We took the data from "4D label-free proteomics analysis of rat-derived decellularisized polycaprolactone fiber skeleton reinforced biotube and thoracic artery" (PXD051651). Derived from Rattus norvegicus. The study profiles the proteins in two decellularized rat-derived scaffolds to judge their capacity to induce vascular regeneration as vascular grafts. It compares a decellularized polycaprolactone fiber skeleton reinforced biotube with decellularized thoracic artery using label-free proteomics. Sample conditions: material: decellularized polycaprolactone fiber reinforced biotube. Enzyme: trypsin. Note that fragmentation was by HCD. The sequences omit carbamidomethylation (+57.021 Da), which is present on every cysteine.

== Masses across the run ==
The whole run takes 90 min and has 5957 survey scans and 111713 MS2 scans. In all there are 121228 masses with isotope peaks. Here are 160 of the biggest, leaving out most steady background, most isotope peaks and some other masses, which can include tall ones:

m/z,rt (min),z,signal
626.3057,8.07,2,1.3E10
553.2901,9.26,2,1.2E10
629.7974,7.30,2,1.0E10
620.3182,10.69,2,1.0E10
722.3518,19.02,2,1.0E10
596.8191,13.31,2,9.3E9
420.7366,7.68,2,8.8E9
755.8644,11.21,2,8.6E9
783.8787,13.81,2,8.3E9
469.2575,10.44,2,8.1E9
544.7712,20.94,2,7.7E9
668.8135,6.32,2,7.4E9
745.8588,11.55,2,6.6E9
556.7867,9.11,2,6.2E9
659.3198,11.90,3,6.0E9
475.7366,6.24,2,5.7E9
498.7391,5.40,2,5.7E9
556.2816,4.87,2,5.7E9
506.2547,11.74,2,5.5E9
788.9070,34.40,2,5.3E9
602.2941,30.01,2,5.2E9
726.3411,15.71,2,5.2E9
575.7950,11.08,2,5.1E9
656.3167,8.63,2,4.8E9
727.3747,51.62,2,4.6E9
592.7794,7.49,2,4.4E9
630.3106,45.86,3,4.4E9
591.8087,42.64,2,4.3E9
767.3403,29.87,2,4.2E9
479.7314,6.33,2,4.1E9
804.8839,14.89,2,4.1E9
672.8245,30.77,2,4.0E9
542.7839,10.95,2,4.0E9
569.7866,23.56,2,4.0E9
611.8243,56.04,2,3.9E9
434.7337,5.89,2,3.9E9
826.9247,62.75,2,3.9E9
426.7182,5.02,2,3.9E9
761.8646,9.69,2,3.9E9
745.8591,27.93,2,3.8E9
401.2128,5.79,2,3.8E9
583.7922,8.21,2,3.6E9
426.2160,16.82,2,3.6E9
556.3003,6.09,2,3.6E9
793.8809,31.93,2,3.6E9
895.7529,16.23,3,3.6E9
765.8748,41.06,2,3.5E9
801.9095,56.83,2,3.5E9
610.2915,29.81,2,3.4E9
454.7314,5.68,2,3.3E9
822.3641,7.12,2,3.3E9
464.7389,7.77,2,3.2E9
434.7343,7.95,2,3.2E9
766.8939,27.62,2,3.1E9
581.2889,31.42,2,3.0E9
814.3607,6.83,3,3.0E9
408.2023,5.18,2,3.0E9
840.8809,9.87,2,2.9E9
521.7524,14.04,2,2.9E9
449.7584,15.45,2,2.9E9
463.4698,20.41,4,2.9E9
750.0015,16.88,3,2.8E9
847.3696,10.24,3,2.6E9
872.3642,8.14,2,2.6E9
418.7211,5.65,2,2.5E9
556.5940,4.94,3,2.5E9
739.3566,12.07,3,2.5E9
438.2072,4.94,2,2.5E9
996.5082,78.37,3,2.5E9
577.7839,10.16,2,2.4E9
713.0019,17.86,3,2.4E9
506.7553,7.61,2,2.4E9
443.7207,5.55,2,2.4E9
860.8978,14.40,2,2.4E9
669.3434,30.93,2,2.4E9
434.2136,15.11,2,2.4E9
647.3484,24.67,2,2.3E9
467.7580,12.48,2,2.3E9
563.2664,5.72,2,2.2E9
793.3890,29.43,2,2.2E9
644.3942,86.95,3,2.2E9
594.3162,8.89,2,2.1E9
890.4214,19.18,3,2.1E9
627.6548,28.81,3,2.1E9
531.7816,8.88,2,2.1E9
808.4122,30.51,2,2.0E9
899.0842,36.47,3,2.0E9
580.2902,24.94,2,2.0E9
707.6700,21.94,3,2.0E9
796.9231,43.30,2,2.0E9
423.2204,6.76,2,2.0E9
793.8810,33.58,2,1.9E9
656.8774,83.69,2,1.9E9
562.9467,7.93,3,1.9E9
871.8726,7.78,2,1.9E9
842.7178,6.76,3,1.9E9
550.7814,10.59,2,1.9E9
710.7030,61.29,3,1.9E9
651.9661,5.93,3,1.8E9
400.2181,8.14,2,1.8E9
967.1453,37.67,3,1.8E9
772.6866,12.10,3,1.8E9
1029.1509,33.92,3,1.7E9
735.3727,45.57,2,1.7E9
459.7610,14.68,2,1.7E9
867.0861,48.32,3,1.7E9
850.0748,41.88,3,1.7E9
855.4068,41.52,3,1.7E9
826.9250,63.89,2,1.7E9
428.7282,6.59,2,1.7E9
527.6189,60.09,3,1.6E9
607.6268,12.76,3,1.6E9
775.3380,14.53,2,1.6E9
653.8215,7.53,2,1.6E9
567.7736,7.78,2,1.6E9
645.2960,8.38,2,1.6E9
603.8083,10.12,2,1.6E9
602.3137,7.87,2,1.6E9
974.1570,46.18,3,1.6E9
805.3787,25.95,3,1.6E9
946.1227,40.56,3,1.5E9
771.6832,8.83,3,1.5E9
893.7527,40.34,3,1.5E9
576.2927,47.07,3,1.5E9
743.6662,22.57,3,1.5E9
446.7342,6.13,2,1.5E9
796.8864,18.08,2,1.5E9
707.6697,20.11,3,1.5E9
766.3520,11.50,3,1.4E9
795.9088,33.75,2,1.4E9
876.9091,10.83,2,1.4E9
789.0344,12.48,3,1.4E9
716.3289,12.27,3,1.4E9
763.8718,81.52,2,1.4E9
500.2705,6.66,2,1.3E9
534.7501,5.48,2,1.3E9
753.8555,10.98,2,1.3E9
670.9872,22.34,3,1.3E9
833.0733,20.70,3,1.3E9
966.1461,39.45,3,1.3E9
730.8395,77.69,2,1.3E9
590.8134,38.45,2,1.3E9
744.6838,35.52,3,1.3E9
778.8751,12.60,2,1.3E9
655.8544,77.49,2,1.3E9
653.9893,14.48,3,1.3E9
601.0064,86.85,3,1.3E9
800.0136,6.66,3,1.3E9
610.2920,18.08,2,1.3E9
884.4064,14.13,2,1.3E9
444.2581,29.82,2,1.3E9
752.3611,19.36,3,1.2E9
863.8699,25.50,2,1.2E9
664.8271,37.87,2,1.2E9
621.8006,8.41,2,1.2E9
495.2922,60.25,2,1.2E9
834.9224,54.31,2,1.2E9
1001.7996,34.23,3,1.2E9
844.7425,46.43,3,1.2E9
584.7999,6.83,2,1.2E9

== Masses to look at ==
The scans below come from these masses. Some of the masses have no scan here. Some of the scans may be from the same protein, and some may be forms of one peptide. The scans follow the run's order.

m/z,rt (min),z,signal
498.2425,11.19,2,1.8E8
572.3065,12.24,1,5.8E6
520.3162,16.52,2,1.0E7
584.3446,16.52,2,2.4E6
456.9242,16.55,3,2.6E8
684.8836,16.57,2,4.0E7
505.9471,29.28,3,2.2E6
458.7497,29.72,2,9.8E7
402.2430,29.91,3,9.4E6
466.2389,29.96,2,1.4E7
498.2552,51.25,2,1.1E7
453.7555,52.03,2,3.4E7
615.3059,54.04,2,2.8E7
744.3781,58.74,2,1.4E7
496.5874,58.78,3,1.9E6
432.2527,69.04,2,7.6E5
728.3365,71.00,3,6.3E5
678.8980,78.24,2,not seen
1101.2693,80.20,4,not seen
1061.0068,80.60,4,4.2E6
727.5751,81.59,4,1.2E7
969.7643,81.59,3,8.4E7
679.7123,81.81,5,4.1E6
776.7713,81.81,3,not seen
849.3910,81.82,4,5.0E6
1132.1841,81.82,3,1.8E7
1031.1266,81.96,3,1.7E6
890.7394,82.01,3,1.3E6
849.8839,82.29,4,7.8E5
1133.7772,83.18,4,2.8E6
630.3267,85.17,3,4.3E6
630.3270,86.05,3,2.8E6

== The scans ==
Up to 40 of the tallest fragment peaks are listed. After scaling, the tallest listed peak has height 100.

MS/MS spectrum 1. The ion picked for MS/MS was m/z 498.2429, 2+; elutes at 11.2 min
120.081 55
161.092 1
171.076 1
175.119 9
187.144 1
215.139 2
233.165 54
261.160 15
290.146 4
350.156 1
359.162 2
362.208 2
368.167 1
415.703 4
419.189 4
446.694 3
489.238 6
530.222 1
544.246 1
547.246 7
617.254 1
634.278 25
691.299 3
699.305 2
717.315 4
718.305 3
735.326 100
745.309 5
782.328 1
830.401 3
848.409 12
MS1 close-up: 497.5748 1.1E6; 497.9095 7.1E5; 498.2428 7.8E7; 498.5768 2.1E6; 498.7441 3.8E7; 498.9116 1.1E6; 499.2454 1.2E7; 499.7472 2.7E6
Best hit: FLTSQEDR [0.99]
Annotated peaks: [(175.119, "y1"), (290.146, "y2"), (419.189, "y3"), (547.246, "y4"), (634.278, "y5"), (735.326, "y6"), (368.167, "y6++"), (848.409, "y7"), (261.160, "b2"), (362.208, "b3"), (530.222, "y4-NH3"), (617.254, "y5-NH3"), (717.315, "y6-H2O"), (718.305, "y6-NH3"), (359.162, "y6-H2O++"), (830.401, "y7-H2O"), (415.703, "y7-H2O++"), (233.165, "a2"), (489.238, "prec-H2O++"), (187.144, "internal-LT-CO"), (215.139, "internal-LT"), (120.081, "imm(F)")]

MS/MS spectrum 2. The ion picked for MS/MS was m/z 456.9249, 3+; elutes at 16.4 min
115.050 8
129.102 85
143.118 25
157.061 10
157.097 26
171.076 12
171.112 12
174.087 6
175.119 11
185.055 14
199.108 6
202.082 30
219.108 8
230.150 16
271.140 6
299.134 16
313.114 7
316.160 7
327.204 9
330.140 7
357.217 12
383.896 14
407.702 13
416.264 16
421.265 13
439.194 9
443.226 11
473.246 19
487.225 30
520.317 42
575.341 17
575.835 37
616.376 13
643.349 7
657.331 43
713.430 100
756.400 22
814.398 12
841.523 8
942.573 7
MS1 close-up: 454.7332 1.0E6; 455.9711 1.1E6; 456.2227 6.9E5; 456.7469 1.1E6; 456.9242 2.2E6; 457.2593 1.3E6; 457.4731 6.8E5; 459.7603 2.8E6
Best hit: SNQPTKPSLQLR [0.99]
Annotated peaks: [(175.119, "y1"), (416.264, "y3"), (616.376, "y5"), (713.430, "y6"), (357.217, "y6++"), (841.523, "y7"), (421.265, "y7++"), (942.573, "y8"), (520.317, "y9++"), (202.082, "b2"), (330.140, "b3"), (575.341, "y10-H2O++"), (575.835, "y10-NH3++"), (185.055, "b2-NH3"), (313.114, "b3-NH3"), (174.087, "a2"), (171.112, "internal-PT-CO"), (199.108, "internal-PT"), (230.150, "internal-TK"), (327.204, "internal-PTK")]

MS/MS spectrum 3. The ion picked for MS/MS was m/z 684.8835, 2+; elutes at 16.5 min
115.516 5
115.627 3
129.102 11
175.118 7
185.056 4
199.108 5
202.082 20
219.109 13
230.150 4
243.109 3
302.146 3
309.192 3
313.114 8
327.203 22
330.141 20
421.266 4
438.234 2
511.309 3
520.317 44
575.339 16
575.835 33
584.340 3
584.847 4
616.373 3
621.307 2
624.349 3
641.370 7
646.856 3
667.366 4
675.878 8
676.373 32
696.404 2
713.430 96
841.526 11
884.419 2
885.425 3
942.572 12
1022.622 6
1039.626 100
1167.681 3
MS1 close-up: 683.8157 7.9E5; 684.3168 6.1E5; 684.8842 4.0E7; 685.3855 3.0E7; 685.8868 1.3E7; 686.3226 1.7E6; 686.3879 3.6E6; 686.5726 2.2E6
The same neutral mass as scan 2, at another charge and at about the same time. Shared peaks include scan 2's b3, y1, y5, y6, y7, y7++, y8 and y9++.
Best hit: SNQPTKPSLQLR [0.99]
Annotated peaks: [(175.118, "y1"), (616.373, "y5"), (713.430, "y6"), (841.526, "y7"), (421.266, "y7++"), (942.572, "y8"), (1039.626, "y9"), (520.317, "y9++"), (1167.681, "y10"), (584.340, "y10++"), (641.370, "y11++"), (202.082, "b2"), (330.141, "b3"), (696.404, "y6-NH3"), (511.309, "y9-H2O++"), (575.339, "y10-H2O++"), (575.835, "y10-NH3++"), (185.056, "b2-NH3"), (313.114, "b3-NH3"), (302.146, "a3"), (675.878, "prec-H2O++"), (676.373, "prec-NH3++"), (199.108, "internal-PT"), (230.150, "internal-TK"), (243.109, "internal-NQ"), (309.192, "internal-PTK-H2O"), (327.203, "internal-PTK"), (584.847, "y10++ isotope")]

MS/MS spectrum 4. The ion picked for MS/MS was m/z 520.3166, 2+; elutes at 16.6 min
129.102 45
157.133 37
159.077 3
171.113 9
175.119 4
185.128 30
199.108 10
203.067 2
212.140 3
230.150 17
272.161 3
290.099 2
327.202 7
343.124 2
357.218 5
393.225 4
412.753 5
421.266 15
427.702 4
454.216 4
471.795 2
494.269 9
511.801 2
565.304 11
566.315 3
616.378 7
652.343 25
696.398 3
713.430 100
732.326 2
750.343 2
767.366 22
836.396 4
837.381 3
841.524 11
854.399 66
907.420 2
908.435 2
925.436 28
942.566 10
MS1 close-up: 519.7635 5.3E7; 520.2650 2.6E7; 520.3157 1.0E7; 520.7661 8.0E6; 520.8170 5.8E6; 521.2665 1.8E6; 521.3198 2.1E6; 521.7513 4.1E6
Against scan 3, the neutral mass is about 329.13 Da lighter. Recurring here: that scan's y1, y5, y6, y7, y7++ and y8.
Best hit: PTKPSLQLR [0.99]
Annotated peaks: [(175.119, "y1"), (616.378, "y5"), (713.430, "y6"), (357.218, "y6++"), (841.524, "y7"), (421.266, "y7++"), (942.566, "y8"), (471.795, "y8++"), (199.108, "b2"), (327.202, "b3"), (696.398, "y6-NH3"), (412.753, "y7-NH3++"), (171.113, "a2"), (511.801, "prec-NH3++")]

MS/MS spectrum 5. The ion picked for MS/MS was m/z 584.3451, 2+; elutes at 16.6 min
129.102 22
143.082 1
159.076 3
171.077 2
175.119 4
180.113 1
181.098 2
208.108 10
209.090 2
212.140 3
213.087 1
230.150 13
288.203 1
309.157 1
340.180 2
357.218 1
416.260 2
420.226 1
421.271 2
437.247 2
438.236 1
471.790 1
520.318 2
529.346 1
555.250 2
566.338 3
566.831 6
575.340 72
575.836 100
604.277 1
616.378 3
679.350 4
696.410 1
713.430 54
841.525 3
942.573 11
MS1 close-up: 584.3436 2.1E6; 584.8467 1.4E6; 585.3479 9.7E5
Relative to scan 4, the neutral mass is about 128.06 Da heavier. The two peak together, so the shorter may have broken off the longer in the ion source. The peaks in common include scan 4's y1, y5, y6, y6++, y7, y7++, y8 and y8++.
Best hit: QPTKPSLQLR [0.99]
Annotated peaks: [(175.119, "y1"), (288.203, "y2"), (416.260, "y3"), (529.346, "y4"), (616.378, "y5"), (713.430, "y6"), (357.218, "y6++"), (841.525, "y7"), (421.271, "y7++"), (942.573, "y8"), (471.790, "y8++"), (520.318, "y9++"), (696.410, "y6-NH3"), (208.108, "b2-H2O"), (209.090, "b2-NH3"), (309.157, "b3-H2O"), (437.247, "b4-H2O"), (438.236, "b4-NH3"), (575.340, "prec-H2O++"), (575.836, "prec-NH3++"), (212.140, "internal-TK-H2O"), (230.150, "internal-TK")]

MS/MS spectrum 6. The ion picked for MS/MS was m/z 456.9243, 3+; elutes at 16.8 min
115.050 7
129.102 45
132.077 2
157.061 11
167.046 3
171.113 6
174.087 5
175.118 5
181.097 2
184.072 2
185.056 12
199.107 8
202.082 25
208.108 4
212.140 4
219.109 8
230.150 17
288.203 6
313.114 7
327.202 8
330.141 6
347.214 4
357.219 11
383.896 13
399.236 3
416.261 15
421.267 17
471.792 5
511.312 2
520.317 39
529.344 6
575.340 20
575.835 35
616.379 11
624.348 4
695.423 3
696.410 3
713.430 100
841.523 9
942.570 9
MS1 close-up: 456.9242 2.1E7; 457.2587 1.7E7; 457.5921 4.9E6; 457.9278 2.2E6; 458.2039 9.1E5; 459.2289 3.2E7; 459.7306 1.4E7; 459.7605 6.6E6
The same neutral mass as scan 3, in a different charge state and at about the same time. Recurring here: scan 3's b3, y1, y5, y6, y7, y7++, y8 and y9++.
Best hit: SNQPTKPSLQLR [0.99]
Annotated peaks: [(175.118, "y1"), (288.203, "y2"), (416.261, "y3"), (529.344, "y4"), (616.379, "y5"), (713.430, "y6"), (357.219, "y6++"), (841.523, "y7"), (421.267, "y7++"), (942.570, "y8"), (471.792, "y8++"), (520.317, "y9++"), (347.214, "y9+++"), (202.082, "b2"), (330.141, "b3"), (399.236, "y3-NH3"), (695.423, "y6-H2O"), (696.410, "y6-NH3"), (511.312, "y9-H2O++"), (575.340, "y10-H2O++"), (575.835, "y10-NH3++"), (184.072, "b2-H2O"), (185.056, "b2-NH3"), (313.114, "b3-NH3"), (174.087, "a2"), (171.113, "internal-PT-CO"), (181.097, "internal-PT-H2O"), (199.107, "internal-PT"), (212.140, "internal-TK-H2O"), (230.150, "internal-TK"), (327.202, "internal-PTK")]

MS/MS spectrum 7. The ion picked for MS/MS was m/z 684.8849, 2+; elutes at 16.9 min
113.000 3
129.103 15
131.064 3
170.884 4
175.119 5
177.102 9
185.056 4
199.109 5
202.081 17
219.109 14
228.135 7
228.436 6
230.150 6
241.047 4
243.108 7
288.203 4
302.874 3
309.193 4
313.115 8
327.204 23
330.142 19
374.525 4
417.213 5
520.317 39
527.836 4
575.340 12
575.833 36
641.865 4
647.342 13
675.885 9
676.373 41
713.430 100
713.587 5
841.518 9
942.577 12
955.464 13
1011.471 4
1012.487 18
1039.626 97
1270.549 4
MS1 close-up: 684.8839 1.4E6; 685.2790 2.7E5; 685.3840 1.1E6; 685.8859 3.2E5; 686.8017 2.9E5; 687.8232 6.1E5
Same neutral mass as scan 2, at another charge and at about the same time. Shared peaks include that scan's b2, b3, y1, y6, y7, y8 and y9++.
Best hit: SNQPTKPSLQLR [0.99]
Annotated peaks: [(175.119, "y1"), (288.203, "y2"), (713.430, "y6"), (841.518, "y7"), (942.577, "y8"), (1039.626, "y9"), (520.317, "y9++"), (202.081, "b2"), (330.142, "b3"), (575.340, "y10-H2O++"), (575.833, "y10-NH3++"), (185.056, "b2-NH3"), (313.115, "b3-NH3"), (675.885, "prec-H2O++"), (676.373, "prec-NH3++"), (199.109, "internal-PT"), (230.150, "internal-TK"), (243.108, "internal-NQ"), (309.193, "internal-PTK-H2O"), (327.204, "internal-PTK")]

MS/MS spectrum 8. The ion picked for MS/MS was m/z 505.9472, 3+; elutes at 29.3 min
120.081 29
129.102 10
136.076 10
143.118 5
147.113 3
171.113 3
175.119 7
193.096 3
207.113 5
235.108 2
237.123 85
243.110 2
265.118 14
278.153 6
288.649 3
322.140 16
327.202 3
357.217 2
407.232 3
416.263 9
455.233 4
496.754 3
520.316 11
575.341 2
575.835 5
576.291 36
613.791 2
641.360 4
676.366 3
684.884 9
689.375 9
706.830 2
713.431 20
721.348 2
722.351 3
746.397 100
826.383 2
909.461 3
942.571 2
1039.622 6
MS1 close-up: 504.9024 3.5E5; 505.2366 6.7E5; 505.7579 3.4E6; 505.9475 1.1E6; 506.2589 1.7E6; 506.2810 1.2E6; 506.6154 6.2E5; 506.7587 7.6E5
Against scan 7, the neutral mass is about 147.06 Da heavier. The peaks in common include that scan's y1, y6, y8, y9 and y9++.
Best hit: FSNQPTKPSLQLR [0.99]
Annotated peaks: [(175.119, "y1"), (416.263, "y3"), (713.431, "y6"), (357.217, "y6++"), (942.571, "y8"), (1039.622, "y9"), (520.316, "y9++"), (641.360, "y11++"), (684.884, "y12++"), (235.108, "b2"), (575.341, "y10-H2O++"), (575.835, "y10-NH3++"), (676.366, "y12-NH3++"), (207.113, "a2"), (327.202, "internal-PTK"), (120.081, "imm(F)")]

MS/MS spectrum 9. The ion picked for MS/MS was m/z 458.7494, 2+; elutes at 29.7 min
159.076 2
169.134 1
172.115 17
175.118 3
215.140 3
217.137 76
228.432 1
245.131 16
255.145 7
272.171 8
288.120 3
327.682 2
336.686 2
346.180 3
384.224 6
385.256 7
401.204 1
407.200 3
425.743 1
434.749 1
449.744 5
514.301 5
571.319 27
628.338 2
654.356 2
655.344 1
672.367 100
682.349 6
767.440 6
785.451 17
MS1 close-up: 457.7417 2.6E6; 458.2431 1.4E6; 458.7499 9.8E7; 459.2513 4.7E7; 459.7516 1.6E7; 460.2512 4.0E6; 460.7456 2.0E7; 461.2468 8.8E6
Best hit: MLTGEIPR [0.99]
Annotated peaks: [(175.118, "y1"), (272.171, "y2"), (385.256, "y3"), (514.301, "y4"), (571.319, "y5"), (672.367, "y6"), (336.686, "y6++"), (785.451, "y7"), (245.131, "b2"), (346.180, "b3"), (255.145, "y2-NH3"), (654.356, "y6-H2O"), (655.344, "y6-NH3"), (327.682, "y6-H2O++"), (767.440, "y7-H2O"), (384.224, "y7-H2O++"), (217.137, "a2"), (449.744, "prec-H2O++"), (159.076, "internal-TG"), (215.140, "internal-LT"), (288.120, "internal-TGE"), (401.204, "internal-LTGE")]

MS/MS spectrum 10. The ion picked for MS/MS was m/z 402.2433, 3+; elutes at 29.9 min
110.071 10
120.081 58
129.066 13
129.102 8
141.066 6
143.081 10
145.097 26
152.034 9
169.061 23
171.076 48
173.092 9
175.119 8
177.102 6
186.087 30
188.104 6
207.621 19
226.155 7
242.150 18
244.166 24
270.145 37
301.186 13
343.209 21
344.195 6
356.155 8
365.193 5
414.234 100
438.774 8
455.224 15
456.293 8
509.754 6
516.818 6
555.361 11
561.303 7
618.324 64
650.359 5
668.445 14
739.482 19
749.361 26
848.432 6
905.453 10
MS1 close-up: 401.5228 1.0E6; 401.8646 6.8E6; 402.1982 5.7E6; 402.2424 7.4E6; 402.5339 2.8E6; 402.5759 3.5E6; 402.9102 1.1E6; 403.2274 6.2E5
Best hit: TAVGHALVLPAR [0.99]
Annotated peaks: [(175.119, "y1"), (343.209, "y3"), (456.293, "y4"), (555.361, "y5"), (668.445, "y6"), (739.482, "y7"), (438.774, "y8++"), (516.818, "y10++"), (173.092, "b2"), (650.359, "b7"), (145.097, "a2"), (244.166, "a3"), (365.193, "internal-AVGH"), (110.071, "imm(H)")]

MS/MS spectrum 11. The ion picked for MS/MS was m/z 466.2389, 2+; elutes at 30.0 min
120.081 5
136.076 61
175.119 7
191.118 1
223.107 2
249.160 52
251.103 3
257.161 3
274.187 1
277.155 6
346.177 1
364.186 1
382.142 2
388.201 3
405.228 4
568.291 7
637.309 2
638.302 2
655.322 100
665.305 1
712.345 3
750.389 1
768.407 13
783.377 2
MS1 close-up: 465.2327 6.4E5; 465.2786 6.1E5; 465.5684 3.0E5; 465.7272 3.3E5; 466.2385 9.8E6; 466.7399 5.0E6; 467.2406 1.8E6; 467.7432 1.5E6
Best hit: YISYMVR [0.99]
Annotated peaks: [(175.119, "y1"), (274.187, "y2"), (405.228, "y3"), (568.291, "y4"), (655.322, "y5"), (768.407, "y6"), (277.155, "b2"), (364.186, "b3"), (257.161, "y2-NH3"), (388.201, "y3-NH3"), (637.309, "y5-H2O"), (638.302, "y5-NH3"), (750.389, "y6-H2O"), (346.177, "b3-H2O"), (249.160, "a2"), (223.107, "internal-SY-CO"), (251.103, "internal-SY"), (382.142, "internal-SYM"), (136.076, "imm(Y)")]

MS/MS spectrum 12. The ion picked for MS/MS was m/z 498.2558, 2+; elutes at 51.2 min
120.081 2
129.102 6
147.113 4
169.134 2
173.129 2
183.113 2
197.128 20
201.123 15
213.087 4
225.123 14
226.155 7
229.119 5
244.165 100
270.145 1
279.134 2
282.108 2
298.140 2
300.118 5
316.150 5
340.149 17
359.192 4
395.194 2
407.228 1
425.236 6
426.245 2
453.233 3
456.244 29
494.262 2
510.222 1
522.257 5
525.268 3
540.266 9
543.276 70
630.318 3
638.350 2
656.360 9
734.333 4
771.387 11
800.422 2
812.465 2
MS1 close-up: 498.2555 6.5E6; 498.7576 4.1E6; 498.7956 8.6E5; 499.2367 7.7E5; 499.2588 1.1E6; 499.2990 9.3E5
Best hit: (pyro)-QLDLSPDPK [0.99]
Annotated peaks: [(147.113, "y1"), (244.165, "y2"), (359.192, "y3"), (456.244, "y4"), (543.276, "y5"), (656.360, "y6"), (771.387, "y7"), (225.123, "b2"), (340.149, "b3"), (453.233, "b4"), (540.266, "b5"), (129.102, "y1-H2O"), (226.155, "y2-H2O"), (525.268, "y5-H2O"), (638.350, "y6-H2O"), (522.257, "b5-H2O"), (734.333, "b7-H2O"), (197.128, "a2"), (425.236, "a4"), (173.129, "internal-LS-CO"), (183.113, "internal-LS-H2O"), (201.123, "internal-LS"), (213.087, "internal-PD"), (229.119, "internal-LD"), (282.108, "internal-SPD-H2O"), (298.140, "internal-DLS-H2O"), (300.118, "internal-SPD"), (316.150, "internal-DLS")]

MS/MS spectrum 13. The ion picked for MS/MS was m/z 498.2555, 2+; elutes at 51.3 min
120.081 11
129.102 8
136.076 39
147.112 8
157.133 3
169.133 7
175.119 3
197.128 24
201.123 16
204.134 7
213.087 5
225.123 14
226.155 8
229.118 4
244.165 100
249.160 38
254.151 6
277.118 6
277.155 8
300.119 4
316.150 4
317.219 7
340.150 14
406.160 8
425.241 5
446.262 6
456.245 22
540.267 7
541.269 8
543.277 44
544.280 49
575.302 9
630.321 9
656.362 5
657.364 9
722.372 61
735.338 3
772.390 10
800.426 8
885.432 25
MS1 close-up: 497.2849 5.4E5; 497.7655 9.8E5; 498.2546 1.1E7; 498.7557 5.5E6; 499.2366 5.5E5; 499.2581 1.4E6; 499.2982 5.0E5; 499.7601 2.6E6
Same precursor as scan 12 and at about the same time. Shared peaks include that scan's b2, b3, b5, y1, y2, y4, y5 and y6.
Best hit: (pyro)-QLDLSPDPK [0.99]
Annotated peaks: [(147.112, "y1"), (244.165, "y2"), (456.245, "y4"), (543.277, "y5"), (656.362, "y6"), (225.123, "b2"), (340.150, "b3"), (540.267, "b5"), (129.102, "y1-H2O"), (226.155, "y2-H2O"), (197.128, "a2"), (300.119, "internal-SPD"), (316.150, "internal-DLS")]

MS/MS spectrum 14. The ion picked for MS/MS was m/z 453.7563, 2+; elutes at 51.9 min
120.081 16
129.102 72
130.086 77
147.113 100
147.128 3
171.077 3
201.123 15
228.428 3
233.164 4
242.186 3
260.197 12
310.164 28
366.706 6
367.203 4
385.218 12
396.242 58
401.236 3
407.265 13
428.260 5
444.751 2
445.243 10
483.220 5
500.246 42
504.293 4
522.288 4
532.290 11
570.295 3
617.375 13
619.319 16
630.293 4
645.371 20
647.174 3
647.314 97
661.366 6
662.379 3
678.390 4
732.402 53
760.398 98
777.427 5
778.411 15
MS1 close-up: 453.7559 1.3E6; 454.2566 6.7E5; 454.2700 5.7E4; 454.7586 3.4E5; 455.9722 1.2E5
Best hit: DLRDFLK [0.99]
Annotated peaks: [(147.113, "y1"), (260.197, "y2"), (407.265, "y3"), (522.288, "y4"), (678.390, "y5"), (396.242, "y6++"), (385.218, "b3"), (500.246, "b4"), (647.314, "b5"), (760.398, "b6"), (129.102, "y1-H2O"), (130.086, "y1-NH3"), (242.186, "y2-H2O"), (661.366, "y5-NH3"), (483.220, "b4-NH3"), (630.293, "b5-NH3"), (201.123, "a2"), (619.319, "a5"), (732.402, "a6"), (444.751, "prec-H2O++"), (445.243, "prec-NH3++"), (532.290, "internal-LRDF"), (120.081, "imm(F)")]

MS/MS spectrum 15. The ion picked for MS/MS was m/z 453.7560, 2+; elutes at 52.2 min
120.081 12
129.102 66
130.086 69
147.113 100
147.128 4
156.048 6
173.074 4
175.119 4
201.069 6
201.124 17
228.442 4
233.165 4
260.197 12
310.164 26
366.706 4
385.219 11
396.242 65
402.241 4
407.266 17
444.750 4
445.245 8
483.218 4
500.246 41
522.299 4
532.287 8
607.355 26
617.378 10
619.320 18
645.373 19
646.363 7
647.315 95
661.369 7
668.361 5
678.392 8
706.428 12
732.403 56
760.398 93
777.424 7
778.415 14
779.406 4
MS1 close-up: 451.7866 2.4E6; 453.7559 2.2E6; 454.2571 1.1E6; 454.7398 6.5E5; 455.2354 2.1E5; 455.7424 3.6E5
The same precursor as scan 14 and at about the same time. Recurring here: scan 14's b4, b5, b6, y1, y2, y3, y5 and y6++.
Best hit: DLRDFLK [0.99]
Annotated peaks: [(147.113, "y1"), (260.197, "y2"), (407.266, "y3"), (678.392, "y5"), (396.242, "y6++"), (385.219, "b3"), (500.246, "b4"), (647.315, "b5"), (760.398, "b6"), (129.102, "y1-H2O"), (130.086, "y1-NH3"), (661.369, "y5-NH3"), (483.218, "b4-NH3"), (201.124, "a2"), (619.320, "a5"), (732.403, "a6"), (444.750, "prec-H2O++"), (445.245, "prec-NH3++"), (532.287, "internal-LRDF"), (120.081, "imm(F)")]

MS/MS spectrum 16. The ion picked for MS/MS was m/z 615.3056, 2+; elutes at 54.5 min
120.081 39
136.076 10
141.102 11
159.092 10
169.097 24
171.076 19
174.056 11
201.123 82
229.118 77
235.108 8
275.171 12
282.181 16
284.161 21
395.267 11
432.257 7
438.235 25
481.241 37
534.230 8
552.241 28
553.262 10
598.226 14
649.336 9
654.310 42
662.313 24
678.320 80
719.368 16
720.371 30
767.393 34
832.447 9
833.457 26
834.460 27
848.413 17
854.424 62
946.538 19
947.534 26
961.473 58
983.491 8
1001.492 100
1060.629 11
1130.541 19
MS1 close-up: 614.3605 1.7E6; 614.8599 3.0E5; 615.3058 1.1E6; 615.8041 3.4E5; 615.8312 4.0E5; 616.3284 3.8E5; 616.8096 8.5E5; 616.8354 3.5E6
Best hit: VEFSLTDYGAK [0.99]
Annotated peaks: [(275.171, "y3"), (438.235, "y4"), (553.262, "y5"), (654.310, "y6"), (767.393, "y7"), (854.424, "y8"), (1001.492, "y9"), (1130.541, "y10"), (229.118, "b2"), (983.491, "y9-H2O"), (201.123, "a2"), (235.108, "internal-FS"), (120.081, "imm(F)"), (136.076, "imm(Y)")]
Probably mixed in: APILIATDVASR, charge 2, m/z 613.86; its peaks: b2 169.097, b3 282.181, b4 395.267, y4 432.257, y7 719.368, y8 832.447

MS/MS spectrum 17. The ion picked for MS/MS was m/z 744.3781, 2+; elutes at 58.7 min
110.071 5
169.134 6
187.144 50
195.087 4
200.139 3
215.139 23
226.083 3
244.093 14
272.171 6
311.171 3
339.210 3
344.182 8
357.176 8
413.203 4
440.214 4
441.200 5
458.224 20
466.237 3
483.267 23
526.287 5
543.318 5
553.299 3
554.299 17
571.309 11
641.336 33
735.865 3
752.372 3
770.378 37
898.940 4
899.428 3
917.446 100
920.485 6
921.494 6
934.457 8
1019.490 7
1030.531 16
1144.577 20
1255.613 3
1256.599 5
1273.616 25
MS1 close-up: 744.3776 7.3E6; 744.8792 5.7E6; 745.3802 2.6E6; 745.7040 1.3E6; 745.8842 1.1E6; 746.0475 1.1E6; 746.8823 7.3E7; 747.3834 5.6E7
Best hit: TIENIFESAPNPR [0.99]
Annotated peaks: [(272.171, "y2"), (483.267, "y4"), (554.299, "y5"), (641.336, "y6"), (770.378, "y7"), (917.446, "y8"), (1030.531, "y9"), (1144.577, "y10"), (1273.616, "y11"), (215.139, "b2"), (344.182, "b3"), (458.224, "b4"), (571.309, "b5"), (934.457, "b8"), (466.237, "y4-NH3"), (752.372, "y7-H2O"), (899.428, "y8-H2O"), (1255.613, "y11-H2O"), (1256.599, "y11-NH3"), (440.214, "b4-H2O"), (441.200, "b4-NH3"), (553.299, "b5-H2O"), (187.144, "a2"), (735.865, "prec-NH3++"), (226.083, "internal-EN-H2O"), (244.093, "internal-EN"), (357.176, "internal-IEN")]

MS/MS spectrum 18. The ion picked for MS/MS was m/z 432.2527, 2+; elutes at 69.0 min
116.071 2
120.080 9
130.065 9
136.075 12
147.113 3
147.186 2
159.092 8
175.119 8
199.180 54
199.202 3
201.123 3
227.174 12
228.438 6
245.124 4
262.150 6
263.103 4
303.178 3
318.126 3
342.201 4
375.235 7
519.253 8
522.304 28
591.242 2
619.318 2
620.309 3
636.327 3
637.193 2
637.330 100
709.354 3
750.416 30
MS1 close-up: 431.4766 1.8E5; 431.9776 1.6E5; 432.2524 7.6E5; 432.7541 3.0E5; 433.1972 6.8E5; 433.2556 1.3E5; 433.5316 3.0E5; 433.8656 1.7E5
Best hit: LLDFLSR [0.99]
Annotated peaks: [(175.119, "y1"), (262.150, "y2"), (375.235, "y3"), (522.304, "y4"), (637.330, "y5"), (750.416, "y6"), (227.174, "b2"), (342.201, "b3"), (245.124, "y2-NH3"), (619.318, "y5-H2O"), (620.309, "y5-NH3"), (199.180, "a2"), (201.123, "internal-LS"), (263.103, "internal-DF"), (120.080, "imm(F)")]

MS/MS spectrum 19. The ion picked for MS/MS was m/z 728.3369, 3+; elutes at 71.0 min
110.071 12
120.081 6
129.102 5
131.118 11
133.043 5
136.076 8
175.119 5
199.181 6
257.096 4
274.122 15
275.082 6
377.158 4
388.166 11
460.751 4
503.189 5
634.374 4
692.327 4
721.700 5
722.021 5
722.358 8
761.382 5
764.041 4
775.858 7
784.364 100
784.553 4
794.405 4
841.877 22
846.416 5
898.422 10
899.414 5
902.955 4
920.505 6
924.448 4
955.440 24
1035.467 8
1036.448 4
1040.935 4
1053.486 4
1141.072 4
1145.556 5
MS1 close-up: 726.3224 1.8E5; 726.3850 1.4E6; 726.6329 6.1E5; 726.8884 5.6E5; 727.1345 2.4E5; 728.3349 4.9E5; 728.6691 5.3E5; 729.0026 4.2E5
Best hit: ICNIDPSCGFGNWRPSFR [0.90]
Annotated peaks: [(175.119, "y1"), (692.327, "y11++"), (784.364, "y13++"), (841.877, "y14++"), (898.422, "y15++"), (955.440, "y16++"), (1035.467, "y17++"), (274.122, "b2"), (388.166, "b3"), (775.858, "y13-NH3++"), (275.082, "internal-CN"), (503.189, "internal-CNID"), (120.081, "imm(F)"), (133.043, "imm(C(cam))")]

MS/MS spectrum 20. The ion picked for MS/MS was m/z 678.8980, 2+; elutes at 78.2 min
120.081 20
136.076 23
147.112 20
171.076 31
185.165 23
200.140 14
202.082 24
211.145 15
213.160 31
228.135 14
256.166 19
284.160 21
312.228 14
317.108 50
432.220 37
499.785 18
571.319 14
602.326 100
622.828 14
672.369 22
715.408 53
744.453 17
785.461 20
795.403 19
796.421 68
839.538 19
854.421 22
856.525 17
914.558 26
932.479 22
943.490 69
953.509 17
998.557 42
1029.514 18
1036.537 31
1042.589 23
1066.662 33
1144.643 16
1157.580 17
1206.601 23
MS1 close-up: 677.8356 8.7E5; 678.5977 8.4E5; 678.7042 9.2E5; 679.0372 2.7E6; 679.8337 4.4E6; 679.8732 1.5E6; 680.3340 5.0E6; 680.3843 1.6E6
Compared with scan 9, this peptide measures about 440.30 Da heavier. Recurring here: that scan's y5, y6 and y7.
Best hit: IVVLM(ox)LTGEIPR [0.90]
Annotated peaks: [(571.319, "y5"), (672.369, "y6"), (785.461, "y7"), (932.479, "y8"), (1144.643, "y10"), (213.160, "b2"), (312.228, "b3"), (185.165, "a2")]

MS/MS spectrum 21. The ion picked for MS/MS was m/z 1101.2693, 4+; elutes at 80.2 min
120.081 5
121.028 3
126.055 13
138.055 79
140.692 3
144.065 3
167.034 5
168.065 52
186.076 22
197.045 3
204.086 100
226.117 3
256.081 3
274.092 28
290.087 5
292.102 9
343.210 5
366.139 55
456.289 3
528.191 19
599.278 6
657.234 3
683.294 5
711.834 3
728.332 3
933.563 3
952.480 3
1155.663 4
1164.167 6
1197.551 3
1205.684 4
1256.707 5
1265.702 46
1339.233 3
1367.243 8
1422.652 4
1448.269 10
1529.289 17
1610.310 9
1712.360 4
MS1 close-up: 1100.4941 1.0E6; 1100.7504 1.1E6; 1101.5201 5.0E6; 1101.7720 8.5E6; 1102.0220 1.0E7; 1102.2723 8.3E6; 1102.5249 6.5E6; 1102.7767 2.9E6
Best hit: not identified

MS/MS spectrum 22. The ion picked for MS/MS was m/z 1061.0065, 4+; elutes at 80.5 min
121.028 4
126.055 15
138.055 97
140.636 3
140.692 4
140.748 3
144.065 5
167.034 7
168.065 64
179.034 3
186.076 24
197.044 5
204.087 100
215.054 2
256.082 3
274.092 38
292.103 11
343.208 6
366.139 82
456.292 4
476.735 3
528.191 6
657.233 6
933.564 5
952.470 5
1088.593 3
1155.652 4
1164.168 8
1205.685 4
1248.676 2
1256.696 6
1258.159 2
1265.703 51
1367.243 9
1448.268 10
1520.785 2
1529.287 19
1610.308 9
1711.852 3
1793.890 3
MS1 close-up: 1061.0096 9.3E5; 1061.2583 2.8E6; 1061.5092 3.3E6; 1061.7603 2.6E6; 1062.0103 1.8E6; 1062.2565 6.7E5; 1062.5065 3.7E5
Best hit: no reliable match

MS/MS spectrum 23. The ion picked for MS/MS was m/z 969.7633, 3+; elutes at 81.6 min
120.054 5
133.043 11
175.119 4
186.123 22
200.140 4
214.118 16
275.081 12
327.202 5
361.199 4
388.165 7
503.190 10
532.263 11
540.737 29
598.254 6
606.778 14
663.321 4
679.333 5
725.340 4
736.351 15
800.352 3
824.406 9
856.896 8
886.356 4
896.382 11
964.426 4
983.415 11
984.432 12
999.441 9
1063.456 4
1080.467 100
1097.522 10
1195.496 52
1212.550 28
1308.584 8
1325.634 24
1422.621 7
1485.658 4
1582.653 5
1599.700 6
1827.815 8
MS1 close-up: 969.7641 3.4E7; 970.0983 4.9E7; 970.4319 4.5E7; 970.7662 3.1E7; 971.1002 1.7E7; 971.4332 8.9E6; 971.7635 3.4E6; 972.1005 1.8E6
Best hit: NVLTCHVCLDICNIDPSCGFGNWR [0.99]
Annotated peaks: [(175.119, "y1"), (361.199, "y2"), (532.263, "y4"), (679.333, "y5"), (736.351, "y6"), (896.382, "y7"), (983.415, "y8"), (1080.467, "y9"), (540.737, "y9++"), (1195.496, "y10"), (598.254, "y10++"), (1308.584, "y11"), (1422.621, "y12"), (1582.653, "y13"), (214.118, "b2"), (327.202, "b3"), (725.340, "b6"), (824.406, "b7"), (984.432, "b8"), (1097.522, "b9"), (1212.550, "b10"), (606.778, "b10++"), (1325.634, "b11"), (663.321, "b11++"), (1485.658, "b12"), (1599.700, "b13"), (800.352, "b13++"), (856.896, "b14++"), (1827.815, "b15"), (186.123, "a2"), (275.081, "internal-CN"), (388.165, "internal-ICN"), (503.190, "internal-DICN"), (133.043, "imm(C(cam))")]

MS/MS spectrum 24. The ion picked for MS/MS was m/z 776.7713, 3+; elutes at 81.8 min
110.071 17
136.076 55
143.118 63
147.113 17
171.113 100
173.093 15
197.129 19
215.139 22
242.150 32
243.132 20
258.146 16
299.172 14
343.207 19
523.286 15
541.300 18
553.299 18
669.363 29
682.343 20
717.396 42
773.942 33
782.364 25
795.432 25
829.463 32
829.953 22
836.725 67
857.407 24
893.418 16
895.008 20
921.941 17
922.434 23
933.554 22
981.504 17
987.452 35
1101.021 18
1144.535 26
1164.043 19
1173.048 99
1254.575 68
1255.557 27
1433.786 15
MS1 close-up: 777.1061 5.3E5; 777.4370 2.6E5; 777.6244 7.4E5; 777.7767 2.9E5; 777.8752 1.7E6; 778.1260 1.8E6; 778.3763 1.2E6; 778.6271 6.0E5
Best hit: ELINALQINN(deam)TAVGHALVLPAR [0.40] or ELINALQIN(deam)NTAVGHALVLPAR [0.40]
The doubt is over which residue is modified.
Annotated peaks, taking the likeliest candidate: [(343.207, "y3"), (933.554, "y9"), (1433.786, "y14"), (717.396, "y14++"), (773.942, "y15++"), (243.132, "b2"), (541.300, "b5"), (795.432, "b15++"), (829.463, "y16-NH3++"), (523.286, "b5-H2O"), (215.139, "a2"), (299.172, "internal-INA"), (110.071, "imm(H)")]

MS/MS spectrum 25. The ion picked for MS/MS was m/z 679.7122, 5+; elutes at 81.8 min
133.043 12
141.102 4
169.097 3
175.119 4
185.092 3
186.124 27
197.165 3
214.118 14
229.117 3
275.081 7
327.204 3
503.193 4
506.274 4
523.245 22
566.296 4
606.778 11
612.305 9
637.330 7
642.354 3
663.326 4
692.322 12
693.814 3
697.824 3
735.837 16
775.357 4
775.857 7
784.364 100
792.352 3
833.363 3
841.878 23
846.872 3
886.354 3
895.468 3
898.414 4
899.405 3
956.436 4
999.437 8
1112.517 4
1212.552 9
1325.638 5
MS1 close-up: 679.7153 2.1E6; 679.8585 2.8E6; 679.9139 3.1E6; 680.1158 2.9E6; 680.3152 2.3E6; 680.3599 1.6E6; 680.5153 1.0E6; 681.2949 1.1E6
Relative to scan 23, this peptide measures about 487.26 Da heavier. Shared peaks include that scan's b2, b3, b10, b10++, b11, b11++ and y1. Shifted by that mass, divided by the ion's charge: that scan's y9++ to 784.364 (y13++ here), y10++ to 841.878 (y14++ here).
Best hit: NVLTCHVCLDICNIDPSCGFGNWRPSFR [0.90]
Annotated peaks: [(175.119, "y1"), (506.274, "y4"), (612.305, "y10++"), (692.322, "y11++"), (735.837, "y12++"), (784.364, "y13++"), (523.245, "y13+++"), (841.878, "y14++"), (898.414, "y15++"), (214.118, "b2"), (327.204, "b3"), (1212.552, "b10"), (606.778, "b10++"), (1325.638, "b11"), (663.326, "b11++"), (775.357, "y13-H2O++"), (775.857, "y13-NH3++"), (833.363, "y14-NH3++"), (186.124, "a2"), (185.092, "internal-PS"), (229.117, "internal-LD"), (275.081, "internal-CN"), (503.193, "internal-DICN"), (133.043, "imm(C(cam))")]

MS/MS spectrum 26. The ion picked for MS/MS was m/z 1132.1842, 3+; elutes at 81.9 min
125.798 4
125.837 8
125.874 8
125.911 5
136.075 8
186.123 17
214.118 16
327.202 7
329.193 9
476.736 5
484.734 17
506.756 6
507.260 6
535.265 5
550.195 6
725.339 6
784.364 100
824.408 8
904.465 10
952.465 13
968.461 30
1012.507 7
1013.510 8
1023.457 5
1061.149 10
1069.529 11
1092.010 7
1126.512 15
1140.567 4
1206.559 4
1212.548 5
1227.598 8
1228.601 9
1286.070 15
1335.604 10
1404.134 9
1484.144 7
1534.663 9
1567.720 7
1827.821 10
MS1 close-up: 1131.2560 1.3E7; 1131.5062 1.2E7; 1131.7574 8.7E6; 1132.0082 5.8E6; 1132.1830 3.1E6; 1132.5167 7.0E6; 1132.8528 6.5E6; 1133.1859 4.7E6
The same neutral mass as scan 25, in a different charge state and at about the same time. The peaks in common include scan 25's b2, b3, b10 and y13++.
Best hit: NVLTCHVCLDICNIDPSCGFGNWRPSFR [0.90]
Annotated peaks: [(1567.720, "y13"), (784.364, "y13++"), (1286.070, "y21++"), (1335.604, "y22++"), (1404.134, "y23++"), (1484.144, "y24++"), (1534.663, "y25++"), (1023.457, "y25+++"), (1061.149, "y26+++"), (214.118, "b2"), (327.202, "b3"), (725.339, "b6"), (824.408, "b7"), (1212.548, "b10"), (1827.821, "b15"), (186.123, "a2"), (1126.512, "prec-NH3+++")]

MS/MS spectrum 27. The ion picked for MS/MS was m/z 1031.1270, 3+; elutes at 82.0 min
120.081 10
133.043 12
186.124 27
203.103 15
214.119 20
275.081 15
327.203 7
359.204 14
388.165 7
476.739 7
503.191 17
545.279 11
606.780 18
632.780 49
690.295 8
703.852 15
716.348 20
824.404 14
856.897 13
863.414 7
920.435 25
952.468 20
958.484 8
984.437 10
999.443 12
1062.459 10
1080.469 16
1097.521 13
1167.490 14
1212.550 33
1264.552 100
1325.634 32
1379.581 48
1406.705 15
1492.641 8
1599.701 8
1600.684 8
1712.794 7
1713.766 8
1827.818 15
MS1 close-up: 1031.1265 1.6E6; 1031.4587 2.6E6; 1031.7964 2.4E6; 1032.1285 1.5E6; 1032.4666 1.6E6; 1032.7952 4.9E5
Compared with scan 23, this peptide measures about 184.09 Da heavier. The peaks in common include scan 23's b8, b9, b10, b10++, b11, b13, b14++ and b15. Shifted by that mass: that scan's y1 to 359.204 (y3 here), y2 to 545.279 (y4 here), y4 to 716.348 (y6 here), y5 to 863.414 (y7 here), y6 to 920.435 (y8 here).
Best hit: NVLTCHVCLDICNIDPSCGFGNWRPS [0.99]
Annotated peaks: [(203.103, "y2"), (359.204, "y3"), (545.279, "y4"), (716.348, "y6"), (863.414, "y7"), (920.435, "y8"), (1080.469, "y9"), (1167.490, "y10"), (1264.552, "y11"), (632.780, "y11++"), (1379.581, "y12"), (690.295, "y12++"), (214.119, "b2"), (327.203, "b3"), (824.404, "b7"), (984.437, "b8"), (1097.521, "b9"), (1212.550, "b10"), (606.780, "b10++"), (1325.634, "b11"), (1599.701, "b13"), (1712.794, "b14"), (856.897, "b14++"), (1827.818, "b15"), (1062.459, "y9-H2O"), (186.124, "a2"), (275.081, "internal-CN"), (388.165, "internal-ICN"), (503.191, "internal-DICN"), (120.081, "imm(F)"), (133.043, "imm(C(cam))")]

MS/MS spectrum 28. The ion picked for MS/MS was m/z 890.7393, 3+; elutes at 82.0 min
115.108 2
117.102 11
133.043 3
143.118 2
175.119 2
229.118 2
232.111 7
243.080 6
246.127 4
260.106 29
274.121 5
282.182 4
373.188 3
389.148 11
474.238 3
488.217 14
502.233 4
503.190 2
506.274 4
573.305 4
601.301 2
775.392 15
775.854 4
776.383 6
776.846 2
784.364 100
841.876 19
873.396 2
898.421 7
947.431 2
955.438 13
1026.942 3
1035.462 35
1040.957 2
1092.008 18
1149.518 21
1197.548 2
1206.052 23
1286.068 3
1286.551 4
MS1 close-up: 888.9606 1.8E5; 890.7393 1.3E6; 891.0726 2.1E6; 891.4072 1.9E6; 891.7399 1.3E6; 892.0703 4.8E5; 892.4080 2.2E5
Against scan 19, the neutral mass is about 487.21 Da heavier. Shared peaks include that scan's y1, y13++, y14++, y15++, y16++ and y17++.
Best hit: VCLDICNIDPSCGFGNWRPSFR [0.99]
Annotated peaks: [(175.119, "y1"), (506.274, "y4"), (784.364, "y13++"), (841.876, "y14++"), (898.421, "y15++"), (955.438, "y16++"), (1035.462, "y17++"), (1092.008, "y18++"), (1149.518, "y19++"), (1206.052, "y20++"), (1286.068, "y21++"), (260.106, "b2"), (373.188, "b3"), (488.217, "b4"), (601.301, "b5"), (775.854, "y13-NH3++"), (1026.942, "y17-NH3++"), (1197.548, "y20-NH3++"), (232.111, "a2"), (573.305, "a5"), (229.118, "internal-LD"), (246.127, "internal-CL-CO"), (274.121, "internal-CL"), (389.148, "internal-CLD"), (502.233, "internal-CLDI"), (503.190, "internal-DICN"), (133.043, "imm(C(cam))")]

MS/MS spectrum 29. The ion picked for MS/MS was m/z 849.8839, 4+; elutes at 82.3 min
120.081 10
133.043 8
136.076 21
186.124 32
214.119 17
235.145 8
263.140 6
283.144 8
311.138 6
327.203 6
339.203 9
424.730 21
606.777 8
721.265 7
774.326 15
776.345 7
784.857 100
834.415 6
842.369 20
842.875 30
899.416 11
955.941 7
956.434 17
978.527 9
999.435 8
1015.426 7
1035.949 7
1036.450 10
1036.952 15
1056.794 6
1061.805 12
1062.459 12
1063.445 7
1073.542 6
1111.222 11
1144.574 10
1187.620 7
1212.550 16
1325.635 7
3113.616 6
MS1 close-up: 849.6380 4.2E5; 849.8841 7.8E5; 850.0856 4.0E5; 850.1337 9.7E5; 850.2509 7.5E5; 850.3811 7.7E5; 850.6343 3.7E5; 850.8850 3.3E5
Best hit: NVLTCHVCLDICNIDPSCGFGN(deam)WRPSFR via the M+1 peak [0.85]
Annotated peaks: [(424.730, "y6++"), (784.857, "y13++"), (842.369, "y14++"), (955.941, "y16++"), (1035.949, "y17++"), (214.119, "b2"), (327.203, "b3"), (1212.550, "b10"), (606.777, "b10++"), (1325.635, "b11"), (776.345, "y13-NH3++"), (186.124, "a2"), (120.081, "imm(F)"), (133.043, "imm(C(cam))"), (842.875, "y14++ isotope"), (956.434, "y16++ isotope"), (1036.450, "y17++ isotope"), (1036.952, "y17++ 2nd isotope")]

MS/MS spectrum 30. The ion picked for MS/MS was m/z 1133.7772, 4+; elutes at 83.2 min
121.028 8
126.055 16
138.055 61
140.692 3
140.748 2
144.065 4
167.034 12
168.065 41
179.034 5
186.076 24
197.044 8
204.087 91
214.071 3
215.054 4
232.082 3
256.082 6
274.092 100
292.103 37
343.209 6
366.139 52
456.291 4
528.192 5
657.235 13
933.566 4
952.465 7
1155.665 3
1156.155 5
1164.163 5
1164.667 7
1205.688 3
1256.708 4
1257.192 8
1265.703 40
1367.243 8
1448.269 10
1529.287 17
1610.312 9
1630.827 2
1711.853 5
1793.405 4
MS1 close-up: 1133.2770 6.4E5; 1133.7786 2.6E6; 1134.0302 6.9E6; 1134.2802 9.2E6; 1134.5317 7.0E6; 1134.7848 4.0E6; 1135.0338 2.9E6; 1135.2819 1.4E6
Best hit: no reliable match

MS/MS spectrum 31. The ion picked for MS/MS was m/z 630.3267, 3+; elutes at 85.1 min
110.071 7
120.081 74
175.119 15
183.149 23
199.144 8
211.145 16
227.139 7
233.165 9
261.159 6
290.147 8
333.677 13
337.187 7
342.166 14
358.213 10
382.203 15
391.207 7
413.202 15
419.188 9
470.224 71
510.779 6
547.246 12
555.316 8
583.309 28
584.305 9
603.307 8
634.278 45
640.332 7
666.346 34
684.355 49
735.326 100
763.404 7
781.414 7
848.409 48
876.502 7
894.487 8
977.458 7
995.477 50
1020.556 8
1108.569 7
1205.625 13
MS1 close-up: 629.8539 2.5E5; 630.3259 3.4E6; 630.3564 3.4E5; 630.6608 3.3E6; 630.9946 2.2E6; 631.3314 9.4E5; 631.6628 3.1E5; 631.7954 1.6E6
Relative to scan 1, the neutral mass is about 893.49 Da heavier. Recurring here: scan 1's y1, y2, y3, y4, y5, y6 and y7.
Best hit: (+26)-LSDAGITPLFLTSQEDR [0.90]
Annotated peaks: [(175.119, "y1"), (290.147, "y2"), (419.188, "y3"), (547.246, "y4"), (634.278, "y5"), (735.326, "y6"), (848.409, "y7"), (995.477, "y8"), (1108.569, "y9"), (1205.625, "y10"), (603.307, "y10++"), (227.139, "b2"), (342.166, "b3"), (413.202, "b4"), (470.224, "b5"), (583.309, "b6"), (684.355, "b7"), (781.414, "b8"), (894.487, "b9"), (666.346, "b7-H2O"), (763.404, "b8-H2O"), (199.144, "a2"), (555.316, "a6"), (183.149, "internal-PL-CO"), (211.145, "internal-PL"), (233.165, "internal-LF-CO"), (261.159, "internal-LF"), (358.213, "internal-PLF"), (120.081, "imm(F)")]

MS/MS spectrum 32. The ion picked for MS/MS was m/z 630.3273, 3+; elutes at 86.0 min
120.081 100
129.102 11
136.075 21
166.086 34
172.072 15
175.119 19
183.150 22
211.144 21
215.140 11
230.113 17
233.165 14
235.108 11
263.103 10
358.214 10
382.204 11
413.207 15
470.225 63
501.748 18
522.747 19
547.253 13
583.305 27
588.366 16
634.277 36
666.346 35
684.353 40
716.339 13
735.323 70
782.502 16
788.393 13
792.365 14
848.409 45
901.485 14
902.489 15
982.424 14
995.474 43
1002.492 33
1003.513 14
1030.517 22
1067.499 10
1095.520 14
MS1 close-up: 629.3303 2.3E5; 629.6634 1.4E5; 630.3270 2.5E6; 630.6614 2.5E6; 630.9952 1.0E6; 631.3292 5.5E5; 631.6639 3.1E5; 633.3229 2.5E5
Same precursor as scan 31. Recurring here: scan 31's b6, b7, y1, y4, y5, y6, y7 and y8.
Best hit: (+26)-LSDAGITPLFLTSQEDR [0.90]
Annotated peaks: [(175.119, "y1"), (547.253, "y4"), (634.277, "y5"), (735.323, "y6"), (848.409, "y7"), (995.474, "y8"), (413.207, "b4"), (470.225, "b5"), (583.305, "b6"), (684.353, "b7"), (666.346, "b7-H2O"), (183.150, "internal-PL-CO"), (211.144, "internal-PL"), (215.140, "internal-IT"), (358.214, "internal-PLF"), (120.081, "imm(F)")]

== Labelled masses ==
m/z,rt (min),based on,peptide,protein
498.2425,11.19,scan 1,FLTSQEDR,Col6a3
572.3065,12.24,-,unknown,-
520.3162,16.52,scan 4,PTKPSLQLR,Col6a3
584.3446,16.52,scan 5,QPTKPSLQLR,Col6a3
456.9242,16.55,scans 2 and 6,SNQPTKPSLQLR,Col6a3
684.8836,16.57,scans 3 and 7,SNQPTKPSLQLR,Col6a3
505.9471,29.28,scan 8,FSNQPTKPSLQLR,Col6a3
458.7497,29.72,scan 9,MLTGEIPR,Col6a3
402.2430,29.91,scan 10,TAVGHALVLPAR,Col6a3
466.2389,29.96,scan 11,YISYMVR,Col6a3
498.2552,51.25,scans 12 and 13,(pyro)-QLDLSPDPK,Col6a3
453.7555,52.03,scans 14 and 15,DLRDFLK,Col6a3
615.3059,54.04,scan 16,VEFSLTDYGAK,Col6a3
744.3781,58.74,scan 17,TIENIFESAPNPR,Col6a3
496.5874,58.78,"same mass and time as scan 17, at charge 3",TIENIFESAPNPR,Col6a3
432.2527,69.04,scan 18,LLDFLSR,Col6a3
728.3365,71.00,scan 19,ICNIDPSCGFGNWRPSFR,Col6a3
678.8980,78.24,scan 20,IVVLM(ox)LTGEIPR,Col6a3
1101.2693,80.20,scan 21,unknown,-
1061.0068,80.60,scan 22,unknown,-
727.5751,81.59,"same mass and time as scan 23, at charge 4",NVLTCHVCLDICNIDPSCGFGNWR,Col6a3
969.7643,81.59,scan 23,NVLTCHVCLDICNIDPSCGFGNWR,Col6a3
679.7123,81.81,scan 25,NVLTCHVCLDICNIDPSCGFGNWRPSFR,Col6a3
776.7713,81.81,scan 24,ELINALQINN(deam)TAVGHALVLPAR (only a guess),"Col6a3, if the peptide is right"
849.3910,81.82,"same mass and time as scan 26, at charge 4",NVLTCHVCLDICNIDPSCGFGNWRPSFR,Col6a3
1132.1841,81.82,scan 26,NVLTCHVCLDICNIDPSCGFGNWRPSFR,Col6a3
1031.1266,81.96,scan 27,NVLTCHVCLDICNIDPSCGFGNWRPS,Col6a3
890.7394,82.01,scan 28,VCLDICNIDPSCGFGNWRPSFR,Col6a3
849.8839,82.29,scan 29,NVLTCHVCLDICNIDPSCGFGN(deam)WRPSFR via the M+1 peak,Col6a3
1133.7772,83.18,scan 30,unknown,-
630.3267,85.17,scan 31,(+26)-LSDAGITPLFLTSQEDR,Col6a3
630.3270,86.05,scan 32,(+26)-LSDAGITPLFLTSQEDR,Col6a3

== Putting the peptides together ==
- Scans 1, 2, 3, 4, 5, 6, 7, 8, 9, 10, 11, 12, 13, 14, 15, 16, 17, 18, 19, 20, 23, 25, 26, 27, 28, 29, 31 and 32: 20 peptides of Collagen alpha-3(VI) chain (Col6a3, A0A8I6AHL9). These scans cover residues 2512-2524, 2530-2546, 2557-2568, 2570-2604, 2638-2653, 2682-2692, 2695-2701, 2719-2731 and 2735-2746 of its 3316 residues. Scan 24 may belong here too.